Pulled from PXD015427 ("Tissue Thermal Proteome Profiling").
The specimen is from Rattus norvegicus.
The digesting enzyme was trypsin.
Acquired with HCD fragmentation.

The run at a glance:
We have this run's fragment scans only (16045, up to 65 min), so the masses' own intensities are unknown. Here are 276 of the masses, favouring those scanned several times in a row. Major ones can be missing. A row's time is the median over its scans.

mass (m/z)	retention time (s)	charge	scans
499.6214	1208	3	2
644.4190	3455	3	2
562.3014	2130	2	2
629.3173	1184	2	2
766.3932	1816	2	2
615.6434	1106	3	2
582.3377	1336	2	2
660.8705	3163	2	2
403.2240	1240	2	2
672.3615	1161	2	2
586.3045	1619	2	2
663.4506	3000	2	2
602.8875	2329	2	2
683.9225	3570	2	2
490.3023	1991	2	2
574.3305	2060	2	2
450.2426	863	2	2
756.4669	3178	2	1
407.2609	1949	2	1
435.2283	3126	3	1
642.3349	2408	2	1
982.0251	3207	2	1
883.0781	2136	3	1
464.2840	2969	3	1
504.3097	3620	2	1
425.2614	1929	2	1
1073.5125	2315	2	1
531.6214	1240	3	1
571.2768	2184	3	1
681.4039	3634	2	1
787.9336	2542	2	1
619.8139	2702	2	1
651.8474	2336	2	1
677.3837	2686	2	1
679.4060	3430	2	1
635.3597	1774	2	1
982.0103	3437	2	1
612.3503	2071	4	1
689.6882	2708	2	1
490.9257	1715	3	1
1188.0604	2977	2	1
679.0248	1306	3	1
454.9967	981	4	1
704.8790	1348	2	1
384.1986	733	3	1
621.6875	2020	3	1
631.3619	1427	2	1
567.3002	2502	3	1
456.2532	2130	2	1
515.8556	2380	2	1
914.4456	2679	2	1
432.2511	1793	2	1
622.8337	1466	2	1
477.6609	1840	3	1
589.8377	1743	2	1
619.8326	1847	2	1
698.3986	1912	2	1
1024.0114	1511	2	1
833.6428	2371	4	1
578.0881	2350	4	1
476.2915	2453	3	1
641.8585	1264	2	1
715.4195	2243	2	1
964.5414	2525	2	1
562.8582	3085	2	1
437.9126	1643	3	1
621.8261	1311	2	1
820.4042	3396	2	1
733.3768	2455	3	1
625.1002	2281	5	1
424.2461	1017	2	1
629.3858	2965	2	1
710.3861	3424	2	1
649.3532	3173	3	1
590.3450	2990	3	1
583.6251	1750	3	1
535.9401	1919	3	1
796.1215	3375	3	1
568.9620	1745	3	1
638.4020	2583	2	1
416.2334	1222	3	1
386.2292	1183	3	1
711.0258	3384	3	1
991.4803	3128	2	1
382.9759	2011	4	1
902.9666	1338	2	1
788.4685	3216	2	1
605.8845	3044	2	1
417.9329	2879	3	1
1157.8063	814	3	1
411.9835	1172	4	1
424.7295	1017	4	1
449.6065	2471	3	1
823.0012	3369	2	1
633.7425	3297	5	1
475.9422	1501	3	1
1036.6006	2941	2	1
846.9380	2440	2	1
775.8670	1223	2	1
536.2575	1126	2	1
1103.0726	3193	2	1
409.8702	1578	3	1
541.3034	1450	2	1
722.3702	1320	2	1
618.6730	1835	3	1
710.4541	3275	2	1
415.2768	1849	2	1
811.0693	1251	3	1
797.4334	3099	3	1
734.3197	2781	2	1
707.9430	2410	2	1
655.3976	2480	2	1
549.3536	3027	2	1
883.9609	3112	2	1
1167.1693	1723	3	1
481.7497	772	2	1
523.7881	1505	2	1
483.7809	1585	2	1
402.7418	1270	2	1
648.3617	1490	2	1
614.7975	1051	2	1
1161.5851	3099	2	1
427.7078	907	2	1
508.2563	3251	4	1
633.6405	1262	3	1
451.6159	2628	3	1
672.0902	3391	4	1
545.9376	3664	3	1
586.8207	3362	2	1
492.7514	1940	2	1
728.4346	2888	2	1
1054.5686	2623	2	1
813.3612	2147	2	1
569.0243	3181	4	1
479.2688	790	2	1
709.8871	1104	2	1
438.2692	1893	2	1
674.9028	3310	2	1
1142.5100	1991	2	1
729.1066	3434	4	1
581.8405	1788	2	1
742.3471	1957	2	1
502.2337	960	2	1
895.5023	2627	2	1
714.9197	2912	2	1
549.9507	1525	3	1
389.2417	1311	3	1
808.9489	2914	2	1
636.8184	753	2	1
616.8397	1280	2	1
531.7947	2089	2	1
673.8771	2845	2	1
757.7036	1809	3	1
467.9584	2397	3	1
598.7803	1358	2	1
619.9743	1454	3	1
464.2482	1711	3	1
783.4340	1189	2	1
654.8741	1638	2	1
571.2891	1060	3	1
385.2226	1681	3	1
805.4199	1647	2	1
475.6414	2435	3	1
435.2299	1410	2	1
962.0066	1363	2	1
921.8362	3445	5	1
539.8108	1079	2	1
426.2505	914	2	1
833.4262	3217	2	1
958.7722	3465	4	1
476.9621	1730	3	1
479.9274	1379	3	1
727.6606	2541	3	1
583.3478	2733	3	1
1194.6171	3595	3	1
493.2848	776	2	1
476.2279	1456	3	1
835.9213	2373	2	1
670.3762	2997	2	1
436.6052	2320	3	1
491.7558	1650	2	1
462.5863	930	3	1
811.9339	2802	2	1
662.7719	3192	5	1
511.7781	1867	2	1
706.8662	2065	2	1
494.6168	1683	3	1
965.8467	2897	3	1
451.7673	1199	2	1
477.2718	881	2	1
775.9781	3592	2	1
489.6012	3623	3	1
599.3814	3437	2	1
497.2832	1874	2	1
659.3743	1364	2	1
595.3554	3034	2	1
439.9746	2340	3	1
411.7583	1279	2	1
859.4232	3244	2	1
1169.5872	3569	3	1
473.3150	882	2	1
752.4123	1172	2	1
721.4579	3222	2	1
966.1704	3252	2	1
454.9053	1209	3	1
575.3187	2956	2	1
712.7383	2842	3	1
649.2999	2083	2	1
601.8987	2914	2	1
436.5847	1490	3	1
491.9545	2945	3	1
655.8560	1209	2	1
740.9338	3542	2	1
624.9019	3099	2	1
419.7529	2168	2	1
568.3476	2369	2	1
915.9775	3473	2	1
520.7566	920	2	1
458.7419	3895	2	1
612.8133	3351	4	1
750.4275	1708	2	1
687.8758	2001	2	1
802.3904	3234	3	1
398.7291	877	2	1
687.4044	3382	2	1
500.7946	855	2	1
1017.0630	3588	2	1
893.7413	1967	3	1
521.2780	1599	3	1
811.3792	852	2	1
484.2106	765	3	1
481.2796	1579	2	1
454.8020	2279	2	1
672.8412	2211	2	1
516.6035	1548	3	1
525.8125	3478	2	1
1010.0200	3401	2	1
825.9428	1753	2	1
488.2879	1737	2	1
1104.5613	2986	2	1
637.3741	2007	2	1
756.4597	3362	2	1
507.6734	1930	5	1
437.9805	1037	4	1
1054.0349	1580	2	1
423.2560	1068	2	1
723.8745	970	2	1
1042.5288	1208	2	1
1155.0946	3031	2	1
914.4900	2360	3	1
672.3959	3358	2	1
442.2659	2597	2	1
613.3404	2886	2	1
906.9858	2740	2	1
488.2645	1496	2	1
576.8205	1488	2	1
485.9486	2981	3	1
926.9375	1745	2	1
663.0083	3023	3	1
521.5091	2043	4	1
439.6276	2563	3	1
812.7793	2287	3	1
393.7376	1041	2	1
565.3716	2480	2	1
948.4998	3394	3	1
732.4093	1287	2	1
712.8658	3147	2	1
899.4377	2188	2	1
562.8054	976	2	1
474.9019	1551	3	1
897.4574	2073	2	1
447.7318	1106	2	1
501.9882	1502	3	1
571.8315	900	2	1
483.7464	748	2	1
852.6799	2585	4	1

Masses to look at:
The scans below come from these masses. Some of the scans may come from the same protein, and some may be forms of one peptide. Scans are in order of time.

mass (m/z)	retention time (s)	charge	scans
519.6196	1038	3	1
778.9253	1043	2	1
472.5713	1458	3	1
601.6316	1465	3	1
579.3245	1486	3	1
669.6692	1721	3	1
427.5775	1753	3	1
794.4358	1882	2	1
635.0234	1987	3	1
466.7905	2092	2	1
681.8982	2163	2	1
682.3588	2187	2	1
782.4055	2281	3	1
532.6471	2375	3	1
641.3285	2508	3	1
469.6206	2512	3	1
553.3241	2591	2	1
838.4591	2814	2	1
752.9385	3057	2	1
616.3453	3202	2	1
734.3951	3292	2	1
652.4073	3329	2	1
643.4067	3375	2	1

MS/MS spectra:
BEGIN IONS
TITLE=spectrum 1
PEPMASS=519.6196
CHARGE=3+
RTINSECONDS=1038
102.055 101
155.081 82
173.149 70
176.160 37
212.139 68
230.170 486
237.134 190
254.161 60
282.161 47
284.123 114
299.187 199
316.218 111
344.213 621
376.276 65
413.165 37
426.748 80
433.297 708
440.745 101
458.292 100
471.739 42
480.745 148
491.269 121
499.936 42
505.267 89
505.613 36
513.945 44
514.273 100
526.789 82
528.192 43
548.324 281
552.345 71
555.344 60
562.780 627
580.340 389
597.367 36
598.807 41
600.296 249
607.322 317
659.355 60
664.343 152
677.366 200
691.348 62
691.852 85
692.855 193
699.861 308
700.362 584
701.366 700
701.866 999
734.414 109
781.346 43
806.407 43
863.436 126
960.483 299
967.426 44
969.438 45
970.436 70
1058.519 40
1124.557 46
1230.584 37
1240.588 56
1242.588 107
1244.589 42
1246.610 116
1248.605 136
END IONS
Labelled peaks: 102.06 [E immonium] | 155.08 [internal-PG] | 230.17 [cleaved tag] | 254.16 [internal-PR] | 284.12 [internal-PGE] | 299.19 [b3++] | 316.22 [a1+] | 344.21 [b1+] | 376.28 [y1+] | 413.17 [internal-PGEE] | 433.30 [y2+] | 440.75 [b6++] | 471.74 [y7-H2O++] | 480.75 [y7++] | 505.27 [b7++] | 513.95 [prec-NH3+++] | 528.19 [internal-PGEED] | 548.32 [y3+] | 562.78 [b8++] | 580.34 [b3-NH3+] | 597.37 [b3+] | 598.81 [y9-NH3++] | 607.32 [y9++] | 659.36 [y4-H2O+] | 677.37 [y4+] | 734.41 [b5-NH3+] | 806.41 [y5+] | 863.44 [y6+] | 960.48 [y7+] | 1124.56 [b8+]
Interpretation: [TMT6plex]-NPRPGEEDGK[TMT6plex]
How sure: confident
Protein: Guanylate kinase (Guk1, A6HEY0)

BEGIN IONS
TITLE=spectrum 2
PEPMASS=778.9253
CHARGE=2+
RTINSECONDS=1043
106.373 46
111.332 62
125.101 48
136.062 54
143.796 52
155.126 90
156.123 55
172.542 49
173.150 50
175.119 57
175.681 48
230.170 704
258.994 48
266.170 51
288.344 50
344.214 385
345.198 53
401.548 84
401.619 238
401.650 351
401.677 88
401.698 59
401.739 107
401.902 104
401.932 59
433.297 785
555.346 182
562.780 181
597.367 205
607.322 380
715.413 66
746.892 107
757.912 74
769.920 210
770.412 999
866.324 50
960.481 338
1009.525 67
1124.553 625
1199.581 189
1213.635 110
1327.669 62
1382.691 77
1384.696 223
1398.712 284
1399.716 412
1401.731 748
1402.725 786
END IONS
Same neutral mass as scan 1, in a different charge state and at about the same time. Shared peaks include that scan's b1+, b3+, b8+, b8++, y2+, y7+ and y9++.
Labelled peaks: 230.17 [cleaved tag] | 344.21 [b1+] | 433.30 [y2+] | 562.78 [b8++] | 597.37 [b3+] | 607.32 [y9++] | 769.92 [prec-H2O++] | 770.41 [prec-NH3++] | 960.48 [y7+] | 1009.53 [b7+] | 1124.55 [b8+] | 1213.64 [y9+]
Interpretation: [TMT6plex]-NPRPGEEDGK[TMT6plex]
How sure: probable
Protein: Guanylate kinase (Guk1, A6HEY0)

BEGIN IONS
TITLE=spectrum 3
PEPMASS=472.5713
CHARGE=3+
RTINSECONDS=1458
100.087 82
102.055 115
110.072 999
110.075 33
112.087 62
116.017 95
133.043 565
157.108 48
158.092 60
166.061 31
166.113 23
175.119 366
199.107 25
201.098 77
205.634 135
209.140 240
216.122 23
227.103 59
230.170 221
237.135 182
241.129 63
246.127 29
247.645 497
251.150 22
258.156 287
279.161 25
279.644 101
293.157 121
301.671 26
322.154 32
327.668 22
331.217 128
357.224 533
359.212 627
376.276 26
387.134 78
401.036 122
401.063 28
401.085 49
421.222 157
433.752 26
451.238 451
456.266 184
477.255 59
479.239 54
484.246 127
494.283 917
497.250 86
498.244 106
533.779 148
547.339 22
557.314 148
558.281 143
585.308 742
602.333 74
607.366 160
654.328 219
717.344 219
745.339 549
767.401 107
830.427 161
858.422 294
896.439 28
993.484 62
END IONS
Labelled peaks: 102.06 [E immonium] | 110.07 [H immonium] | 112.09 [R-NH3 immonium] | 133.04 [C(cam) immonium] | 157.11 [y1-H2O+] | 158.09 [y1-NH3+] | 175.12 [y1+] | 199.11 [internal-PE-CO] | 209.14 [internal-HV-CO] | 227.10 [internal-PE] | 230.17 [cleaved tag] | 237.14 [internal-HV] | 247.65 [y4-CH4SO++] | 251.15 [internal-IH] | 258.16 [y2-CH4SO+] | 279.64 [y4++] | 322.15 [y2+] | 331.22 [a1+] | 357.22 [y3-CH4SO+] | 359.21 [b1+] | 387.13 [internal-PEC[Carbamidomethyl]] | 421.22 [y3+] | 451.24 [prec-CH4SO+++] | 456.27 [b2+] | 494.28 [y4-CH4SO+] | 497.25 [internal-IHVM[Oxidation]] | 498.24 [b6++] | 557.31 [a3+] | 558.28 [y4+] | 585.31 [b3+] | 607.37 [y5-CH4SO+] | 717.34 [a4+] | 745.34 [b4+] | 767.40 [y6-CH4SO+] | 830.43 [a5+] | 858.42 [b5+] | 896.44 [y7-CH4SO+]
Interpretation: [TMT6plex]-EPEC[Carbamidomethyl]IHVM[Oxidation]R
How sure: confident
Protein: Heat shock 70 kDa protein 12A (Hspa12a, A0A8I6A691)

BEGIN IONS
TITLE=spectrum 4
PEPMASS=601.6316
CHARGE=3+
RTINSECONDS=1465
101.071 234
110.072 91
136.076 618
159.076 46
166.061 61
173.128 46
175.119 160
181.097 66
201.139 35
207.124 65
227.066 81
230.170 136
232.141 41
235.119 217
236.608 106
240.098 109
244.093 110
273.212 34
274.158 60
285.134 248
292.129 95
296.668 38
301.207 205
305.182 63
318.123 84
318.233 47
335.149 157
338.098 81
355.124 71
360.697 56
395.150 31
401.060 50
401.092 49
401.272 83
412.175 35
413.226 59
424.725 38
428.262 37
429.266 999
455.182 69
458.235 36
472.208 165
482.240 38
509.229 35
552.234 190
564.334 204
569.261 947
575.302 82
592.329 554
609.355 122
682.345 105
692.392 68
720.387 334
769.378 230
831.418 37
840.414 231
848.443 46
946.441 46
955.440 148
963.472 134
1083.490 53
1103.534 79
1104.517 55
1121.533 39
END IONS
Labelled peaks: 101.07 [Q immonium] | 110.07 [H immonium] | 136.08 [Y immonium] | 159.08 [internal-AS] | 175.12 [y1+] | 207.12 [internal-PH-CO] | 230.17 [cleaved tag] | 235.12 [internal-PH] | 236.61 [y3++] | 244.09 [internal-QD] | 273.21 [a1+] | 285.13 [y4++] | 292.13 [internal-QY] | 301.21 [b1+] | 318.12 [y2-NH3+] | 335.15 [y2+] | 395.15 [internal-PHC[Carbamidomethyl]] | 401.27 [a2+] | 429.27 [b2+] | 455.18 [y3-NH3+] | 472.21 [y3+] | 552.23 [y4-NH3+] | 564.33 [a3+] | 569.26 [y4+] | 575.30 [b3-NH3+] | 592.33 [b3+] | 682.35 [y5+] | 692.39 [a4+] | 720.39 [b4+] | 769.38 [y6+] | 831.42 [b5-NH3+] | 840.41 [y7+] | 848.44 [b5+] | 946.44 [b6-NH3+] | 955.44 [y8+] | 963.47 [b6+] | 1083.49 [y9+] | 1103.53 [b8-H2O+] | 1104.52 [b8-NH3+] | 1121.53 [b8+]
Interpretation: [TMT6plex]-AQYQQDASLPHC[Carbamidomethyl]R
How sure: confident
Protein: DNA 5'-3' helicase (Ercc2, A0A8I6AH26)

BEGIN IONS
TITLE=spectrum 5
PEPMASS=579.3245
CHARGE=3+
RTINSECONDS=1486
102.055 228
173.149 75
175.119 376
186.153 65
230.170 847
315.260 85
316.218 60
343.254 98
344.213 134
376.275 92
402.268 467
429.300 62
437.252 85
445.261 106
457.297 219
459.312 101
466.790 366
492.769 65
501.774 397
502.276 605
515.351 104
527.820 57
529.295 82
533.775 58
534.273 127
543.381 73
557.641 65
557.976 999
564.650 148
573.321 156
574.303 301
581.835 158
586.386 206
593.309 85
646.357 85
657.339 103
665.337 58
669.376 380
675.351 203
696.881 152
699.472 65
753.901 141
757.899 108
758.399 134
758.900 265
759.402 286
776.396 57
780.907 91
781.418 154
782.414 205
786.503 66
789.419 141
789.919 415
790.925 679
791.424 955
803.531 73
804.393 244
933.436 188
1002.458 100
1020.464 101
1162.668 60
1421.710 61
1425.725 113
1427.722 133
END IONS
Labelled peaks: 102.06 [E immonium] | 175.12 [y1+] | 230.17 [cleaved tag] | 316.22 [a1+] | 344.21 [b1+] | 402.27 [y5++] | 445.26 [b2+] | 466.79 [y6++] | 515.35 [y2-NH3+] | 573.32 [prec-H2O+++] | 574.30 [b3+] | 581.84 [y8++] | 586.39 [y3-NH3+] | 646.36 [y9++] | 657.34 [b4-H2O+] | 675.35 [b4+] | 696.88 [y10++] | 699.47 [y4-NH3+] | 776.40 [a5+] | 786.50 [y5-NH3+] | 803.53 [y5+] | 804.39 [b5+] | 933.44 [b6+] | 1002.46 [b7-H2O+] | 1020.46 [b7+] | 1162.67 [y8+]
Interpretation: [TMT6plex]-NTETEESLAK[TMT6plex]R
How sure: confident
Protein: Guanylate kinase (Guk1, A6HEY0)

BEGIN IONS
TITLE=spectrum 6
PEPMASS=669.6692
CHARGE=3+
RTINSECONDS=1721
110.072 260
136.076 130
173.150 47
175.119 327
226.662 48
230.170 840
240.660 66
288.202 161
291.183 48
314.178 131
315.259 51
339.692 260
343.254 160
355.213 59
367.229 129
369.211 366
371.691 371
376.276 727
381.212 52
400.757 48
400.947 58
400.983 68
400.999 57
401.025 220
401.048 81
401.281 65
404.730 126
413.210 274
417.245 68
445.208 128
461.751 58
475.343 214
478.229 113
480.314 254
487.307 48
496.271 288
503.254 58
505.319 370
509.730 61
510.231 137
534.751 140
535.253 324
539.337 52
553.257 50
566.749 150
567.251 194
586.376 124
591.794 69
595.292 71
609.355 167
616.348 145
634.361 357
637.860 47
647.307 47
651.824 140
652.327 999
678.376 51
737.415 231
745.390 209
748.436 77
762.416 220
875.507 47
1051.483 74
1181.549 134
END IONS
Labelled peaks: 110.07 [H immonium] | 230.17 [cleaved tag] | 240.66 [b2++] | 314.18 [b3++] | 315.26 [a1+] | 343.25 [b1+] | 371.69 [b4++] | 376.28 [y1+] | 445.21 [b5++] | 480.31 [b2+] | 487.31 [y2-H2O+] | 505.32 [y2+] | 509.73 [b6++] | 566.75 [b7++] | 567.25 [b7++ isotope] | 616.35 [y3-H2O+] | 634.36 [y3+] | 678.38 [b4-CH4SO+] | 745.39 [y4-NH3+] | 762.42 [y4+] | 875.51 [y5+]
Interpretation: [TMT6plex]-LHM[Oxidation]DM[Oxidation]ENLQEEK[TMT6plex]
How sure: confident
Protein: Sarcolemmal membrane-associated protein (Slmap, P0C219)

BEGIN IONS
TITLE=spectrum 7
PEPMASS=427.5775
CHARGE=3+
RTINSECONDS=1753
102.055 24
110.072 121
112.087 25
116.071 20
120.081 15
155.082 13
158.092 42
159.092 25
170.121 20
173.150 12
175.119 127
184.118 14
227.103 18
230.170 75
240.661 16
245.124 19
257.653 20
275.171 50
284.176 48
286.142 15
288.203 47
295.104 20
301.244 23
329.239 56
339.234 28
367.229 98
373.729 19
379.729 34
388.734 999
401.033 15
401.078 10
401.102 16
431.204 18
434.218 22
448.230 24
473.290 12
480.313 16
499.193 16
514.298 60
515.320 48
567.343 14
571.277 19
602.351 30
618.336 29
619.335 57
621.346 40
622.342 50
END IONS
Labelled peaks: 102.06 [E immonium] | 110.07 [H immonium] | 112.09 [R-NH3 immonium] | 158.09 [y1-NH3+] | 175.12 [y1+] | 184.12 [b1++] | 230.17 [cleaved tag] | 240.66 [b2++] | 257.65 [y4++] | 275.17 [b3-H2O++] | 284.18 [b3++] | 288.20 [y2+] | 339.23 [a1+] | 367.23 [b1+] | 480.31 [b2+] | 514.30 [y4+] | 567.34 [b3+]
Interpretation: [TMT6plex]-HLSAEPELR
How sure: confident
Protein: Lipase maturation factor 2 (Lmf2, A1L1J9)

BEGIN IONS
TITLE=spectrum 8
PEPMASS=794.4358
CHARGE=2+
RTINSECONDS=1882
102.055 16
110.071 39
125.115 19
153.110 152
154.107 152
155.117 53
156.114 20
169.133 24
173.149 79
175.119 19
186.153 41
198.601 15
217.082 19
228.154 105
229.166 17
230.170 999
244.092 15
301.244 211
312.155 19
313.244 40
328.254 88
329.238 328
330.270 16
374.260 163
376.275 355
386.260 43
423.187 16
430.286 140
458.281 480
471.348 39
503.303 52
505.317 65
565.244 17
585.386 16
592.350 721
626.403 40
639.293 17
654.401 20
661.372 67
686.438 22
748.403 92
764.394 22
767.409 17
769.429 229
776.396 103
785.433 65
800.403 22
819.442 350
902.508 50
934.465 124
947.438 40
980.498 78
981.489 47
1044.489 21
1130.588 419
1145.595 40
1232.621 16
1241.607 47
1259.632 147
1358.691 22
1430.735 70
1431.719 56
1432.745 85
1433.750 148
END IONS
Labelled peaks: no assignments
Interpretation: not identified

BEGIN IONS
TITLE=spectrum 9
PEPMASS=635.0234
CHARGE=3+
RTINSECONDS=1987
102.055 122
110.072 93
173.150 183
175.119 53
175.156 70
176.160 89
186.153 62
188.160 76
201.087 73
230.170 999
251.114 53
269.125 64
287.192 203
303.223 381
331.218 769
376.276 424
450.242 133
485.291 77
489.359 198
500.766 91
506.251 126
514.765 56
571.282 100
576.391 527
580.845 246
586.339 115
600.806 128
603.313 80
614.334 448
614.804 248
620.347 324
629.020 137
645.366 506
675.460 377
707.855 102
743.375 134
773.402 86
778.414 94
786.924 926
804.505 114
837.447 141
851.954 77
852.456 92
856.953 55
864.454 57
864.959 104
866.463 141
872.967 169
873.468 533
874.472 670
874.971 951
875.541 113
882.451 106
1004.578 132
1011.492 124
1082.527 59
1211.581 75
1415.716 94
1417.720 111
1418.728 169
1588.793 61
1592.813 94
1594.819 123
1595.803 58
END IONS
Labelled peaks: 102.06 [E immonium] | 201.09 [internal-EA] | 230.17 [cleaved tag] | 303.22 [a1+] | 331.22 [b1+] | 376.28 [y1+] | 450.24 [b6++] | 485.29 [b3+] | 489.36 [y2+] | 506.25 [b7-NH3++] | 514.77 [b7++] | 576.39 [y3+] | 580.85 [y8++] | 586.34 [a4+] | 614.33 [b4+] | 614.80 [b9++] | 629.02 [prec-H2O+++] | 645.37 [y9++] | 675.46 [y4+] | 707.86 [b11++] | 743.38 [b5+] | 778.41 [y12-NH3++] | 786.92 [y12++] | 804.51 [y5+] | 875.54 [y6+] | 882.45 [b6-NH3+] | 1004.58 [y7+] | 1011.49 [b7-NH3+] | 1082.53 [b8-NH3+] | 1211.58 [b9-NH3+]
Interpretation: [TMT6plex]-TPGEEREAEVSLK[TMT6plex]
How sure: confident
Protein: PC4 and SFRS1-interacting protein (Psip1, Q812D1)

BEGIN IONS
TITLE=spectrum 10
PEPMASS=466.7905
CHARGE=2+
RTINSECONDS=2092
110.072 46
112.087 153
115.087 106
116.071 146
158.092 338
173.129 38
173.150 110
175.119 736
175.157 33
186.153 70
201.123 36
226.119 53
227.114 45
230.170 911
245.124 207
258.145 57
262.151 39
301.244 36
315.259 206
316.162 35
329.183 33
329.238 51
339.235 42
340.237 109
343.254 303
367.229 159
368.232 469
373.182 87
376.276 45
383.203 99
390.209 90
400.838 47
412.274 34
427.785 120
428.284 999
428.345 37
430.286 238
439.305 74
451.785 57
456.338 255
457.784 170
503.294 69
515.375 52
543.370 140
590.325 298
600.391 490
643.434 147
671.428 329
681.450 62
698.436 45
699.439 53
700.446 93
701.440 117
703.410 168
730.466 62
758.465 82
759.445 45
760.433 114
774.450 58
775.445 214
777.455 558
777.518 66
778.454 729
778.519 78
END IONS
Labelled peaks: 112.09 [R-NH3 immonium] | 158.09 [y1-NH3+] | 175.12 [y1+] | 230.17 [cleaved tag] | 245.12 [y2-NH3+] | 258.15 [internal-SLG] | 262.15 [y2+] | 315.26 [a1+] | 316.16 [y3-NH3+] | 329.18 [internal-SLGA] | 343.25 [b1+] | 373.18 [y4-NH3+] | 390.21 [y4+] | 412.27 [b2-H2O+] | 430.29 [b2+] | 457.78 [prec-H2O++] | 503.29 [y5+] | 515.38 [a3+] | 543.37 [b3+] | 590.33 [y6+] | 600.39 [b4+] | 643.43 [a5+] | 671.43 [b5+] | 730.47 [a6+] | 758.47 [b6+]
Interpretation: [TMT6plex]-LSLGASR
How sure: confident
Protein: Metastasis associated 1 (Mta1, A0A8I5XZU2)

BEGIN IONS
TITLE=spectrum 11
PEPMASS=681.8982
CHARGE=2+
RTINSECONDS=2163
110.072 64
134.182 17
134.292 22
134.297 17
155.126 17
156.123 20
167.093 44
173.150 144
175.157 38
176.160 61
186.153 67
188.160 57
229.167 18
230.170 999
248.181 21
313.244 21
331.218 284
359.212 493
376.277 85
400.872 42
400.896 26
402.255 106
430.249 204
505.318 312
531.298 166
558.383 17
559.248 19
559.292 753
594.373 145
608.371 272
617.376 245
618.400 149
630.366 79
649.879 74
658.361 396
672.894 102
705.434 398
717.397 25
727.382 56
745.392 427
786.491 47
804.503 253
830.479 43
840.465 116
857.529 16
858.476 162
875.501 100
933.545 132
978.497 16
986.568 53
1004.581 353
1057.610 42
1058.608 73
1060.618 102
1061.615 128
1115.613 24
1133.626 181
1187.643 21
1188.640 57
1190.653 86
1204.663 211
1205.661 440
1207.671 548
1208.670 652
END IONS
Labelled peaks: 230.17 [cleaved tag] | 331.22 [a1+] | 359.21 [b1+] | 402.26 [a2+] | 430.25 [b2+] | 505.32 [y2+] | 531.30 [a3+] | 558.38 [internal-SLK[TMT6plex]] | 559.29 [b3+] | 608.37 [b7++] | 618.40 [y3+] | 630.37 [a4+] | 658.36 [b4+] | 672.89 [prec-H2O++] | 705.43 [y4+] | 717.40 [a5+] | 727.38 [b5-H2O+] | 745.39 [b5+] | 786.49 [y5-H2O+] | 804.50 [y5+] | 830.48 [a6+] | 840.47 [b6-H2O+] | 858.48 [b6+] | 933.55 [y6+] | 986.57 [y7-H2O+] | 1004.58 [y7+]
Interpretation: [TMT6plex]-EAEVSLK[TMT6plex]E
How sure: confident
Protein: PC4 and SFRS1-interacting protein (Psip1, Q812D1)

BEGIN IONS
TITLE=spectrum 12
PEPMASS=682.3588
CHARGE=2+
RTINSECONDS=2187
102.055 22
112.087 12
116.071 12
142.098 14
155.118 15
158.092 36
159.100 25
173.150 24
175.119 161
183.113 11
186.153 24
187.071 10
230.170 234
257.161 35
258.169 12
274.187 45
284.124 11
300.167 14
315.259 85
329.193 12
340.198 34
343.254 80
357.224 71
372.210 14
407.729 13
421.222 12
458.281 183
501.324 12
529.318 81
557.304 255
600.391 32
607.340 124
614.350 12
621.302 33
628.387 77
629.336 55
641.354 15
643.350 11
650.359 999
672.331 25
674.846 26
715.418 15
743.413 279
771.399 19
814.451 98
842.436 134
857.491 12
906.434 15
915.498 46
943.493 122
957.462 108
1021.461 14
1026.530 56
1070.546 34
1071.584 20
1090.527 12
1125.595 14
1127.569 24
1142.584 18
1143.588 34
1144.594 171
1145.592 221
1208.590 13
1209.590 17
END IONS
Labelled peaks: 102.06 [E immonium] | 112.09 [R-NH3 immonium] | 158.09 [y1-NH3+] | 175.12 [y1+] | 230.17 [cleaved tag] | 257.16 [y2-NH3+] | 274.19 [y2+] | 315.26 [a1+] | 343.25 [b1+] | 357.22 [y3-CH4SO+] | 421.22 [y3+] | 458.28 [b2+] | 501.32 [a3+] | 529.32 [b3+] | 557.30 [y5-CH4SO+] | 600.39 [a4+] | 621.30 [y5+] | 628.39 [b4+] | 650.36 [prec-CH4SO++] | 672.33 [y6-CH4SO+] | 715.42 [a5+] | 743.41 [b5+] | 771.40 [y7-CH4SO+] | 814.45 [b6+] | 842.44 [y8-CH4SO+] | 906.43 [y8+] | 915.50 [a7+] | 943.49 [b7+] | 957.46 [y9-CH4SO+] | 1021.46 [y9+] | 1026.53 [b8-CH4SO+] | 1090.53 [b8+] | 1125.60 [b9-CH4SO+]
Interpretation: [TMT6plex]-IDAVDAEM[Oxidation]VR
How sure: confident
Protein: Mitochondrial-processing peptidase subunit beta (Pmpcb, Q03346)

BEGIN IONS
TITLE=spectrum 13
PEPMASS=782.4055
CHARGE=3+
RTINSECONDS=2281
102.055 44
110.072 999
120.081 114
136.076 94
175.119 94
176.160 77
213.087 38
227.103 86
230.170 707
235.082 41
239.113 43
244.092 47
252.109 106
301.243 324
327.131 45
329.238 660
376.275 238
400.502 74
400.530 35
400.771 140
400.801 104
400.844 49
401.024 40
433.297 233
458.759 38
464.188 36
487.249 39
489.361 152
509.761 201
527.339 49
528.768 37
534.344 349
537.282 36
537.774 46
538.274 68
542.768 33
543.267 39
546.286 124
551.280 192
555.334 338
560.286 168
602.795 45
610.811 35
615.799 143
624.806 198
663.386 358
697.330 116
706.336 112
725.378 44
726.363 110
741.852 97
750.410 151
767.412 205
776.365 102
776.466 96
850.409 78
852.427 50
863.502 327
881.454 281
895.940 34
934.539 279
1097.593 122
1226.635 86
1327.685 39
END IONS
Labelled peaks: 102.06 [E immonium] | 110.07 [H immonium] | 136.08 [Y immonium] | 213.09 [internal-PN[Deamidated]] | 227.10 [internal-PE] | 230.17 [cleaved tag] | 239.11 [internal-HT] | 252.11 [internal-NH] | 301.24 [a1+] | 327.13 [internal-PN[Deamidated]N] | 329.24 [b1+] | 376.28 [y1+] | 433.30 [y2+] | 464.19 [internal-PN[Deamidated]NH] | 509.76 [b7++] | 527.34 [a3+] | 534.34 [y3+] | 551.28 [b8-H2O++] | 555.33 [b3+] | 560.29 [b8++] | 615.80 [b9-H2O++] | 624.81 [b9++] | 663.39 [y4+] | 697.33 [b10-H2O++] | 706.34 [b10++] | 741.85 [b11++] | 767.41 [b5+] | 776.37 [b12-H2O++] | 776.47 [y5+] | 863.50 [y6+] | 881.45 [b6+] | 895.94 [y14++] | 934.54 [y7+] | 1097.59 [y8+] | 1226.64 [y9+] | 1327.69 [y10+]
Interpretation: [TMT6plex]-VPEPN[Deamidated]NHTEYASIETGK[TMT6plex]
How sure: probable
Protein: Tyrosine-protein phosphatase non-receptor type substrate 1 (Sirpa, P97710)

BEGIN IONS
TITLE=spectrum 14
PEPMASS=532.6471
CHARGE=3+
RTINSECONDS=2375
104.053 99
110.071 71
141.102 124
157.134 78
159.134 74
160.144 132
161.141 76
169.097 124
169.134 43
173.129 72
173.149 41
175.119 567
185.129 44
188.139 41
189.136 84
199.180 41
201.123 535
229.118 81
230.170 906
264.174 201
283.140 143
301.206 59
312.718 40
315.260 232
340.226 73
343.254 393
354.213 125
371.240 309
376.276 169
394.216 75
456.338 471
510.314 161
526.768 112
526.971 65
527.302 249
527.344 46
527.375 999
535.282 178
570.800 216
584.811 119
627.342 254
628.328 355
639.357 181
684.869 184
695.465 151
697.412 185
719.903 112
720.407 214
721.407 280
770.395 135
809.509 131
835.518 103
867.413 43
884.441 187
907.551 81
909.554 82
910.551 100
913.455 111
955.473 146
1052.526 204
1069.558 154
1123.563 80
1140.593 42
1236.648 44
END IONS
Labelled peaks: 104.05 [M immonium] | 141.10 [internal-AP-CO] | 157.13 [internal-IA-CO] | 169.10 [internal-AP] | 175.12 [y1+] | 185.13 [internal-IA] | 230.17 [cleaved tag] | 264.17 [y4++] | 283.14 [internal-PAN] | 315.26 [a1+] | 343.25 [b1+] | 354.21 [y3-NH3+] | 371.24 [y3+] | 394.22 [y6++] | 456.34 [b2+] | 510.31 [y4-NH3+] | 526.77 [y9-NH3++] | 526.97 [prec-NH3+++] | 527.34 [y4+] | 527.38 [b3+] | 535.28 [y9++] | 570.80 [y10++] | 627.34 [y11++] | 639.36 [y5-NH3+] | 695.47 [b5+] | 770.40 [y6-NH3+] | 809.51 [b6+] | 884.44 [y7-NH3+] | 955.47 [y8-NH3+] | 1052.53 [y9-NH3+] | 1069.56 [y9+] | 1123.56 [y10-NH3+] | 1140.59 [y10+] | 1236.65 [y11-NH3+]
Interpretation: [TMT6plex]-IIAPANMERPVR
How sure: confident
Protein: Abl interactor 1 (Abi1, Q9QZM5)

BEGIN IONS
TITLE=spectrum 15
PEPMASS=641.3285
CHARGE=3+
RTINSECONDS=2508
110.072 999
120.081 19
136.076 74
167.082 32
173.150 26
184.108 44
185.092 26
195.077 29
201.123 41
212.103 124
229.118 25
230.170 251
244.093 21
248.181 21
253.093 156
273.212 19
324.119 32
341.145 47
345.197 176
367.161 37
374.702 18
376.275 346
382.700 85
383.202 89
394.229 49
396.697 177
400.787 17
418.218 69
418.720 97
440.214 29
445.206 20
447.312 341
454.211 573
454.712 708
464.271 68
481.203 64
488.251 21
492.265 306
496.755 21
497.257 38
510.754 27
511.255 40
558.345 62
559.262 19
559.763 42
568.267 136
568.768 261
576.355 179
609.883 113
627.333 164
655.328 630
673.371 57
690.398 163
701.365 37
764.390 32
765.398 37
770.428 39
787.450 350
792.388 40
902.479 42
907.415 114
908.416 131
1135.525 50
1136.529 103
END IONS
Labelled peaks: 110.07 [H immonium] | 120.08 [F immonium] | 136.08 [Y immonium] | 184.11 [internal-PN-CO] | 201.12 [internal-DL-CO] | 212.10 [internal-PN] | 229.12 [internal-DL] | 230.17 [cleaved tag] | 244.09 [internal-NE] | 253.09 [internal-HD] | 341.15 [internal-PNE] | 345.20 [b1+] | 376.28 [y1+] | 394.23 [y5++] | 396.70 [b4++] | 440.21 [internal-LDPN] | 445.21 [b5-H2O++] | 447.31 [y2+] | 454.21 [b5++] | 464.27 [a2+] | 481.20 [internal-HDLD] | 492.27 [b2+] | 510.75 [b6++] | 558.35 [y3-H2O+] | 559.26 [b7-H2O++] | 568.27 [b7++] | 576.36 [y3+] | 627.33 [a3+] | 655.33 [b3+] | 673.37 [y4-NH3+] | 690.40 [y4+] | 764.39 [a4+] | 770.43 [y5-NH3+] | 787.45 [y5+] | 792.39 [b4+] | 902.48 [y6+] | 907.42 [b5+] | 908.42 [b5+ isotope] | 1135.53 [b7+]
Interpretation: [TMT6plex]-DFYHDLDPNEAK[TMT6plex]
How sure: confident
Protein: Heat shock 70 kDa protein 12A (Hspa12a, A0A8I6A691)

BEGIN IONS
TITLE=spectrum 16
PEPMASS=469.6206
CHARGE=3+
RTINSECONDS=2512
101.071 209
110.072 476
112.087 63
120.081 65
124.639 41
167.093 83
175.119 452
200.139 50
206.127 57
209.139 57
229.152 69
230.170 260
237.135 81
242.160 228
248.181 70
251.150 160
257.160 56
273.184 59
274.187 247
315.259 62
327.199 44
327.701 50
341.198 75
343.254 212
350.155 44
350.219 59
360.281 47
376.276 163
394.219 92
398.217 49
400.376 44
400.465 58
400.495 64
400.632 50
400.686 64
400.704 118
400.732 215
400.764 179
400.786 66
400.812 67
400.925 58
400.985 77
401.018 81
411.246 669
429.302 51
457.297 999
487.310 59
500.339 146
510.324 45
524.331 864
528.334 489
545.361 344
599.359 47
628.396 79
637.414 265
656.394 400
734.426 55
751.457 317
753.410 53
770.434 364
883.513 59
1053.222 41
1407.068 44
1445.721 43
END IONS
Labelled peaks: 101.07 [Q immonium] | 110.07 [H immonium] | 112.09 [R-NH3 immonium] | 175.12 [y1+] | 206.13 [y3++] | 209.14 [internal-HV-CO] | 230.17 [cleaved tag] | 237.14 [internal-HV] | 251.15 [internal-IH] | 257.16 [y2-NH3+] | 274.19 [y2+] | 315.26 [a1+] | 343.25 [b1+] | 350.22 [internal-IHV] | 394.22 [y3-NH3+] | 411.25 [y3+] | 429.30 [a2+] | 457.30 [b2+] | 500.34 [a3+] | 510.32 [b3-H2O+] | 524.33 [y4+] | 528.33 [b3+] | 628.40 [a4+] | 637.41 [y5+] | 656.39 [b4+] | 734.43 [y6-NH3+] | 751.46 [y6+] | 753.41 [b5-NH3+] | 770.43 [b5+] | 883.51 [b6+]
Interpretation: [TMT6plex]-LNAQNIIHVR
How sure: confident
Protein: Tetraspanin (Tspan15, B0BN23)

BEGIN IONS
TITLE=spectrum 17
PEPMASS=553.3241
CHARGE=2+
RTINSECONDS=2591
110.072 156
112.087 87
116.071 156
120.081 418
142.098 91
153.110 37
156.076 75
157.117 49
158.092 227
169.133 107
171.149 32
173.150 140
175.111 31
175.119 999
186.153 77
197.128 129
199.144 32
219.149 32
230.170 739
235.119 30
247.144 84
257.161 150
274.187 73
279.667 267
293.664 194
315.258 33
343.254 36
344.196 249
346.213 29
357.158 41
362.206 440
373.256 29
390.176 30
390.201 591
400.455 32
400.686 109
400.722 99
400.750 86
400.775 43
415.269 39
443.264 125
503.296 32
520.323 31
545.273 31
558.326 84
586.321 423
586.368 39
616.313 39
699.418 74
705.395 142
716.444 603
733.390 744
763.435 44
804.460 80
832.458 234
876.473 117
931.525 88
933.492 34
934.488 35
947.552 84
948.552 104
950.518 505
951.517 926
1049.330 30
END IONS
Labelled peaks: 112.09 [R-NH3 immonium] | 120.08 [F immonium] | 158.09 [y1-NH3+] | 169.13 [internal-PV-CO] | 171.15 [internal-VV-CO] | 175.12 [y1+] | 197.13 [internal-PV] | 199.14 [internal-VV] | 219.15 [internal-VF-CO] | 230.17 [cleaved tag] | 247.14 [internal-VF] | 257.16 [y2-NH3+] | 274.19 [y2+] | 344.20 [internal-PVF] | 346.21 [internal-VFV] | 362.21 [a1+] | 373.26 [y3+] | 390.20 [b1+] | 443.26 [internal-PVFV] | 503.30 [y4-NH3+] | 520.32 [y4+] | 558.33 [a3+] | 586.32 [b3+] | 699.42 [y6-NH3+] | 705.40 [a4+] | 716.44 [y6+] | 733.39 [b4+] | 804.46 [a5+] | 832.46 [b5+] | 931.53 [b6+]
Interpretation: [TMT6plex]-C[Carbamidomethyl]PVFVVR
How sure: confident
Protein: WD repeat domain 33 (Wdr33, A0ABK0M1Z4)

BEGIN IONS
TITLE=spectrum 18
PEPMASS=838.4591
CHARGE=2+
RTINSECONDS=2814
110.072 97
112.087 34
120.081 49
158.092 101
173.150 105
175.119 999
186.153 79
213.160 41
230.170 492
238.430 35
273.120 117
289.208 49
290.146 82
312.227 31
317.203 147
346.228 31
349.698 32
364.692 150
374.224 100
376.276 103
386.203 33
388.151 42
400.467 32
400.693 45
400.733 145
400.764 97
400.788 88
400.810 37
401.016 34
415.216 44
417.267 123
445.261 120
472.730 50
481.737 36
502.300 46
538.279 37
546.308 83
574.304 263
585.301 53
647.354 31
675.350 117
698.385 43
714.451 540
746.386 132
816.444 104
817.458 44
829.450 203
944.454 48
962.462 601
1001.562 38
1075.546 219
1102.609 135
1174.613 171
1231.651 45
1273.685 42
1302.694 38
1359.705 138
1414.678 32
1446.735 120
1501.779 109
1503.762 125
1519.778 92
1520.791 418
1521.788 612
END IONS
Labelled peaks: 112.09 [R-NH3 immonium] | 158.09 [y1-NH3+] | 175.12 [y1+] | 213.16 [internal-LV] | 230.17 [cleaved tag] | 273.12 [y2-NH3+] | 289.21 [a1+] | 290.15 [y2+] | 312.23 [internal-LVV] | 317.20 [b1+] | 346.23 [a2+] | 374.22 [b2+] | 386.20 [y3-NH3+] | 417.27 [a3+] | 445.26 [b3+] | 502.30 [y4+] | 546.31 [a4+] | 574.30 [b4+] | 647.35 [a5+] | 675.35 [b5+] | 714.45 [y6+] | 746.39 [b6+] | 829.45 [prec-H2O++] | 944.45 [b8-H2O+] | 962.46 [b8+] | 1001.56 [y9+] | 1075.55 [b9+] | 1102.61 [y10+] | 1174.61 [b10+] | 1231.65 [y11+] | 1273.69 [b11+] | 1302.69 [y12+] | 1359.71 [y13+]
Interpretation: [TMT6plex]-SGAETATDLVVLDR
How sure: confident
Protein: Endoribonuclease Dicer (Dicer1, A6JER2)

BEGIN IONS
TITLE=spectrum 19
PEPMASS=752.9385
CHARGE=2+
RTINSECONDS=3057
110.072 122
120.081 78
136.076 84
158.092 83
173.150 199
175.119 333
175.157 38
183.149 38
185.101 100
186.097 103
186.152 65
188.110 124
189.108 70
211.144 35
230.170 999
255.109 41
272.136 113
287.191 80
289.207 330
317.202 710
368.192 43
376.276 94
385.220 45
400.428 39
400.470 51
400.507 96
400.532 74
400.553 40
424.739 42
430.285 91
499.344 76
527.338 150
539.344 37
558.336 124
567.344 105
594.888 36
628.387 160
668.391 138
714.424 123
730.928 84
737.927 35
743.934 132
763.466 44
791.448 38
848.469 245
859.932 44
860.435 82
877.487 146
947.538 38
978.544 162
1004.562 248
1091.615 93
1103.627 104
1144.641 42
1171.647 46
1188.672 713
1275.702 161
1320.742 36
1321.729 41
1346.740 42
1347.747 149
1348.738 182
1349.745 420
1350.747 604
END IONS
Labelled peaks: 136.08 [Y immonium] | 158.09 [y1-NH3+] | 175.12 [y1+] | 183.15 [internal-PL-CO] | 211.14 [internal-PL] | 230.17 [cleaved tag] | 272.14 [y2-NH3+] | 289.21 [a1+] | 317.20 [b1+] | 385.22 [y3-NH3+] | 499.34 [a3+] | 527.34 [b3+] | 558.34 [y5+] | 628.39 [b4+] | 714.42 [y7+] | 743.93 [prec-H2O++] | 791.45 [b5+] | 848.47 [b6+] | 877.49 [y8+] | 947.54 [b7+] | 1004.56 [b8+] | 1091.62 [y10+] | 1103.63 [b9+] | 1171.65 [y11-NH3+] | 1188.67 [y11+]
Interpretation: [TMT6plex]-SPLTYGVGVLNR
How sure: confident
Protein: Heat shock 70 kDa protein 12A (Hspa12a, A0A8I6A691)

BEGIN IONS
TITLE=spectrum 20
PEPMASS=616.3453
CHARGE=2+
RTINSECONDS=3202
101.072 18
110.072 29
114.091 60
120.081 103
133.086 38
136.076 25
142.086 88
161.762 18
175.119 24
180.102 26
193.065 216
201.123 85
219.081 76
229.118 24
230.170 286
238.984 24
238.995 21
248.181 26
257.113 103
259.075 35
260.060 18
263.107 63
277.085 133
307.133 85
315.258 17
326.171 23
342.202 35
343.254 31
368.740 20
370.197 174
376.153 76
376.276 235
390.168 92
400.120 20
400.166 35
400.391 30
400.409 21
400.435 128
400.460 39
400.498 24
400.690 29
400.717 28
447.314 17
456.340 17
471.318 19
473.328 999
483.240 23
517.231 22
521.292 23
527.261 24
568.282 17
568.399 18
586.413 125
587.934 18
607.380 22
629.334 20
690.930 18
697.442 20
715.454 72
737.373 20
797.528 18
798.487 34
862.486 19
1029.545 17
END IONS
Labelled peaks: 114.09 [a1+] | 142.09 [b1+] | 229.12 [a2+] | 230.17 [cleaved tag] | 257.11 [b2+] | 259.08 [internal-M[Oxidation]E-H2O] | 277.09 [internal-M[Oxidation]E] | 342.20 [a3+] | 370.20 [b3+] | 376.15 [internal-DIM[Oxidation]] | 376.28 [y1+] | 390.17 [internal-IM[Oxidation]E] | 473.33 [y2+] | 517.23 [b4+] | 568.40 [y3-H2O+] | 586.41 [y3+] | 697.44 [y4-H2O+] | 715.45 [y4+] | 798.49 [y5-CH4SO+] | 862.49 [y5+]
Interpretation: [Acetyl]-VDIM[Oxidation]ELPK[TMT6plex]
How sure: confident
Protein: Replication protein A 14 kDa subunit (Rpa3, A6IDX0)

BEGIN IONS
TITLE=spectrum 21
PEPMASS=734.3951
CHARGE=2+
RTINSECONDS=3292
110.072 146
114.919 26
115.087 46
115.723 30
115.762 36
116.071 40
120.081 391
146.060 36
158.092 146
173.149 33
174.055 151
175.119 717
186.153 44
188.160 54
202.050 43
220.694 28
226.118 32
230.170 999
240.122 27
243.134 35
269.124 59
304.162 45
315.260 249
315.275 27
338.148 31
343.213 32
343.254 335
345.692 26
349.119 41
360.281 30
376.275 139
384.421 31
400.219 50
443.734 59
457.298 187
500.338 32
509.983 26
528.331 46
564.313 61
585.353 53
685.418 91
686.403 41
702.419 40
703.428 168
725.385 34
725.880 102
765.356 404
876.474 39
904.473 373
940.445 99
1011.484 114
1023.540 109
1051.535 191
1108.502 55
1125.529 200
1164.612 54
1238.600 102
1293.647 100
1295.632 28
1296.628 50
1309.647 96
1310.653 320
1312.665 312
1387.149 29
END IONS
Labelled peaks: 120.08 [F immonium] | 158.09 [y1-NH3+] | 175.12 [y1+] | 230.17 [cleaved tag] | 243.13 [internal-LE] | 304.16 [y2+] | 315.26 [a1+] | 343.25 [b1+] | 400.22 [y3-NH3+] | 457.30 [b2+] | 500.34 [a3+] | 528.33 [b3+] | 564.31 [y4+] | 585.35 [b4+] | 686.40 [b5+] | 725.39 [prec-H2O++] | 725.88 [prec-NH3++] | 765.36 [y5-NH3+] | 876.47 [a6+] | 904.47 [b6+] | 940.45 [y7+] | 1011.48 [y8+] | 1023.54 [a7+] | 1051.54 [b7+] | 1108.50 [y9-NH3+] | 1125.53 [y9+] | 1164.61 [b8+] | 1293.65 [b9+]
Interpretation: [TMT6plex]-LNAGTW[Dioxidation]FLER
How sure: probable
Protein: Glycerophosphodiester phosphodiesterase domain containing 2 (Predicted), isoform CRA_a (Gdpd2, A6IQ87)

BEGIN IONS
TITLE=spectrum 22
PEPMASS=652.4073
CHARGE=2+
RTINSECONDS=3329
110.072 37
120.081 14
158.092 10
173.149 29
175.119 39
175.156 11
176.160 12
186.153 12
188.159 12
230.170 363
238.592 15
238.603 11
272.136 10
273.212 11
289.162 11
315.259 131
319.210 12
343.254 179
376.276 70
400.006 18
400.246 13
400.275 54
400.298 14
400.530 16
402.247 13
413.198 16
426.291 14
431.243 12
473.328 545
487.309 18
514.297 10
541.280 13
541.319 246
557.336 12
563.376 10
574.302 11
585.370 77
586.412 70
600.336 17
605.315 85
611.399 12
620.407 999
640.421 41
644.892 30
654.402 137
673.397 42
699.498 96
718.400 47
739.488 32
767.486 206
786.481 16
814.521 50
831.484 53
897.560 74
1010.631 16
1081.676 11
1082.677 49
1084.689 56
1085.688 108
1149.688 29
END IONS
Labelled peaks: 230.17 [cleaved tag] | 315.26 [a1+] | 343.25 [b1+] | 376.28 [y1+] | 426.29 [b2-CH4SO+] | 473.33 [y2+] | 541.32 [b3-CH4SO+] | 586.41 [y3+] | 605.32 [b3+] | 620.41 [prec-CH4SO++] | 654.40 [b4-CH4SO+] | 699.50 [y4+] | 718.40 [b4+] | 767.49 [b5-CH4SO+] | 814.52 [y5+] | 831.48 [b5+] | 897.56 [y6-CH4SO+]
Interpretation: [TMT6plex]-LM[Oxidation]DLLPK[TMT6plex]
How sure: confident
Protein: Cleavage and polyadenylation specificity factor subunit 6 (Cpsf6, A6IGS9)

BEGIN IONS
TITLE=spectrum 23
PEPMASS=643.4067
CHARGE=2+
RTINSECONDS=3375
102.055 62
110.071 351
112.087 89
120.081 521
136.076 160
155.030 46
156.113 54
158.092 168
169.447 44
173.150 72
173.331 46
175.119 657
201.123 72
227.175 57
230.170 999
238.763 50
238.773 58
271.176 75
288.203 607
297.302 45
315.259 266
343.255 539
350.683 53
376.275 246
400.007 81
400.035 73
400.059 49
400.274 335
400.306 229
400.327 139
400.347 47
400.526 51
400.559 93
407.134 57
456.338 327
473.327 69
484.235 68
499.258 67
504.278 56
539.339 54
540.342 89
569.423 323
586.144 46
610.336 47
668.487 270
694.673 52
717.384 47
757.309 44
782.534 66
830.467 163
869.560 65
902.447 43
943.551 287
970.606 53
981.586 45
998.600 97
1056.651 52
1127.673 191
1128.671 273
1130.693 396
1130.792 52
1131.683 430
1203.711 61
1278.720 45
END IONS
Labelled peaks: 102.06 [E immonium] | 112.09 [R-NH3 immonium] | 158.09 [y1-NH3+] | 175.12 [y1+] | 230.17 [cleaved tag] | 271.18 [y2-NH3+] | 288.20 [y2+] | 315.26 [a1+] | 343.26 [b1+] | 350.68 [y6-NH3++] | 456.34 [b2+] | 504.28 [y4+] | 569.42 [b3+] | 668.49 [b4+] | 717.38 [y6+] | 782.53 [b5+] | 830.47 [y7+] | 869.56 [b6+] | 943.55 [y8+] | 970.61 [a7+] | 981.59 [b7-NH3+] | 998.60 [b7+]
Interpretation: [TMT6plex]-LLLVNSELR
How sure: confident
Protein: Rab interacting lysosomal protein (Rilp, A0ABK0LMG0)

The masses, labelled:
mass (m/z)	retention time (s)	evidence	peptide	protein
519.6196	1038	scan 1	[TMT6plex]-NPRPGEEDGK[TMT6plex]	Guk1
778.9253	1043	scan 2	[TMT6plex]-NPRPGEEDGK[TMT6plex]	Guk1
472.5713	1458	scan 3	[TMT6plex]-EPEC[Carbamidomethyl]IHVM[Oxidation]R	Hspa12a
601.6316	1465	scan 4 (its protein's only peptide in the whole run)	[TMT6plex]-AQYQQDASLPHC[Carbamidomethyl]R	Ercc2 (rests on one peptide)
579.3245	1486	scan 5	[TMT6plex]-NTETEESLAK[TMT6plex]R	Guk1
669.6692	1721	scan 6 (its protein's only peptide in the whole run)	[TMT6plex]-LHM[Oxidation]DM[Oxidation]ENLQEEK[TMT6plex]	Slmap (rests on one peptide)
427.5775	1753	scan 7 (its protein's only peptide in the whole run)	[TMT6plex]-HLSAEPELR	Lmf2 (rests on one peptide)
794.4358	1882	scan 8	unassigned	-
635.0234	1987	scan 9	[TMT6plex]-TPGEEREAEVSLK[TMT6plex]	Psip1
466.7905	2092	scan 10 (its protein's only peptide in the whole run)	[TMT6plex]-LSLGASR	Mta1 (rests on one peptide)
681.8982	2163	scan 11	[TMT6plex]-EAEVSLK[TMT6plex]E	Psip1
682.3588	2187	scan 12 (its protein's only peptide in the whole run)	[TMT6plex]-IDAVDAEM[Oxidation]VR	Pmpcb (rests on one peptide)
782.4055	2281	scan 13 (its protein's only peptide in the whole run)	[TMT6plex]-VPEPN[Deamidated]NHTEYASIETGK[TMT6plex]	Sirpa (rests on one peptide)
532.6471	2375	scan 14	[TMT6plex]-IIAPANMERPVR	Abi1
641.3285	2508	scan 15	[TMT6plex]-DFYHDLDPNEAK[TMT6plex]	Hspa12a
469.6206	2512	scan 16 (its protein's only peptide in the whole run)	[TMT6plex]-LNAQNIIHVR	Tspan15 (rests on one peptide)
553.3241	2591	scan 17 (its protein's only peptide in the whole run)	[TMT6plex]-C[Carbamidomethyl]PVFVVR	Wdr33 (rests on one peptide)
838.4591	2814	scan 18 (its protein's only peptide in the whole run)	[TMT6plex]-SGAETATDLVVLDR	Dicer1 (rests on one peptide)
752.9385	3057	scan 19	[TMT6plex]-SPLTYGVGVLNR	Hspa12a
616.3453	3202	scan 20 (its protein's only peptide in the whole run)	[Acetyl]-VDIM[Oxidation]ELPK[TMT6plex]	Rpa3 (rests on one peptide)
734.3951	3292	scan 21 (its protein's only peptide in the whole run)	[TMT6plex]-LNAGTW[Dioxidation]FLER	Gdpd2 (rests on one peptide)
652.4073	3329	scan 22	[TMT6plex]-LM[Oxidation]DLLPK[TMT6plex]	Cpsf6
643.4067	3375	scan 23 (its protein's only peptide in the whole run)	[TMT6plex]-LLLVNSELR	Rilp (rests on one peptide)

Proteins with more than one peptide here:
- Scans 1, 2 and 5: 2 peptides of Guanylate kinase (Guk1, A6HEY0). These scans cover residues 63-72 and 159-169 of its 219 residues.
- Scans 3, 15 and 19: 3 peptides of Heat shock 70 kDa protein 12A (Hspa12a, A0A8I6A691). These scans cover residues 93-101, 136-147 and 549-560 of its 691 residues.
- Scans 9 and 11: 2 peptides of PC4 and SFRS1-interacting protein (Psip1, Q812D1). These scans cover residues 510-523 of its 528 residues.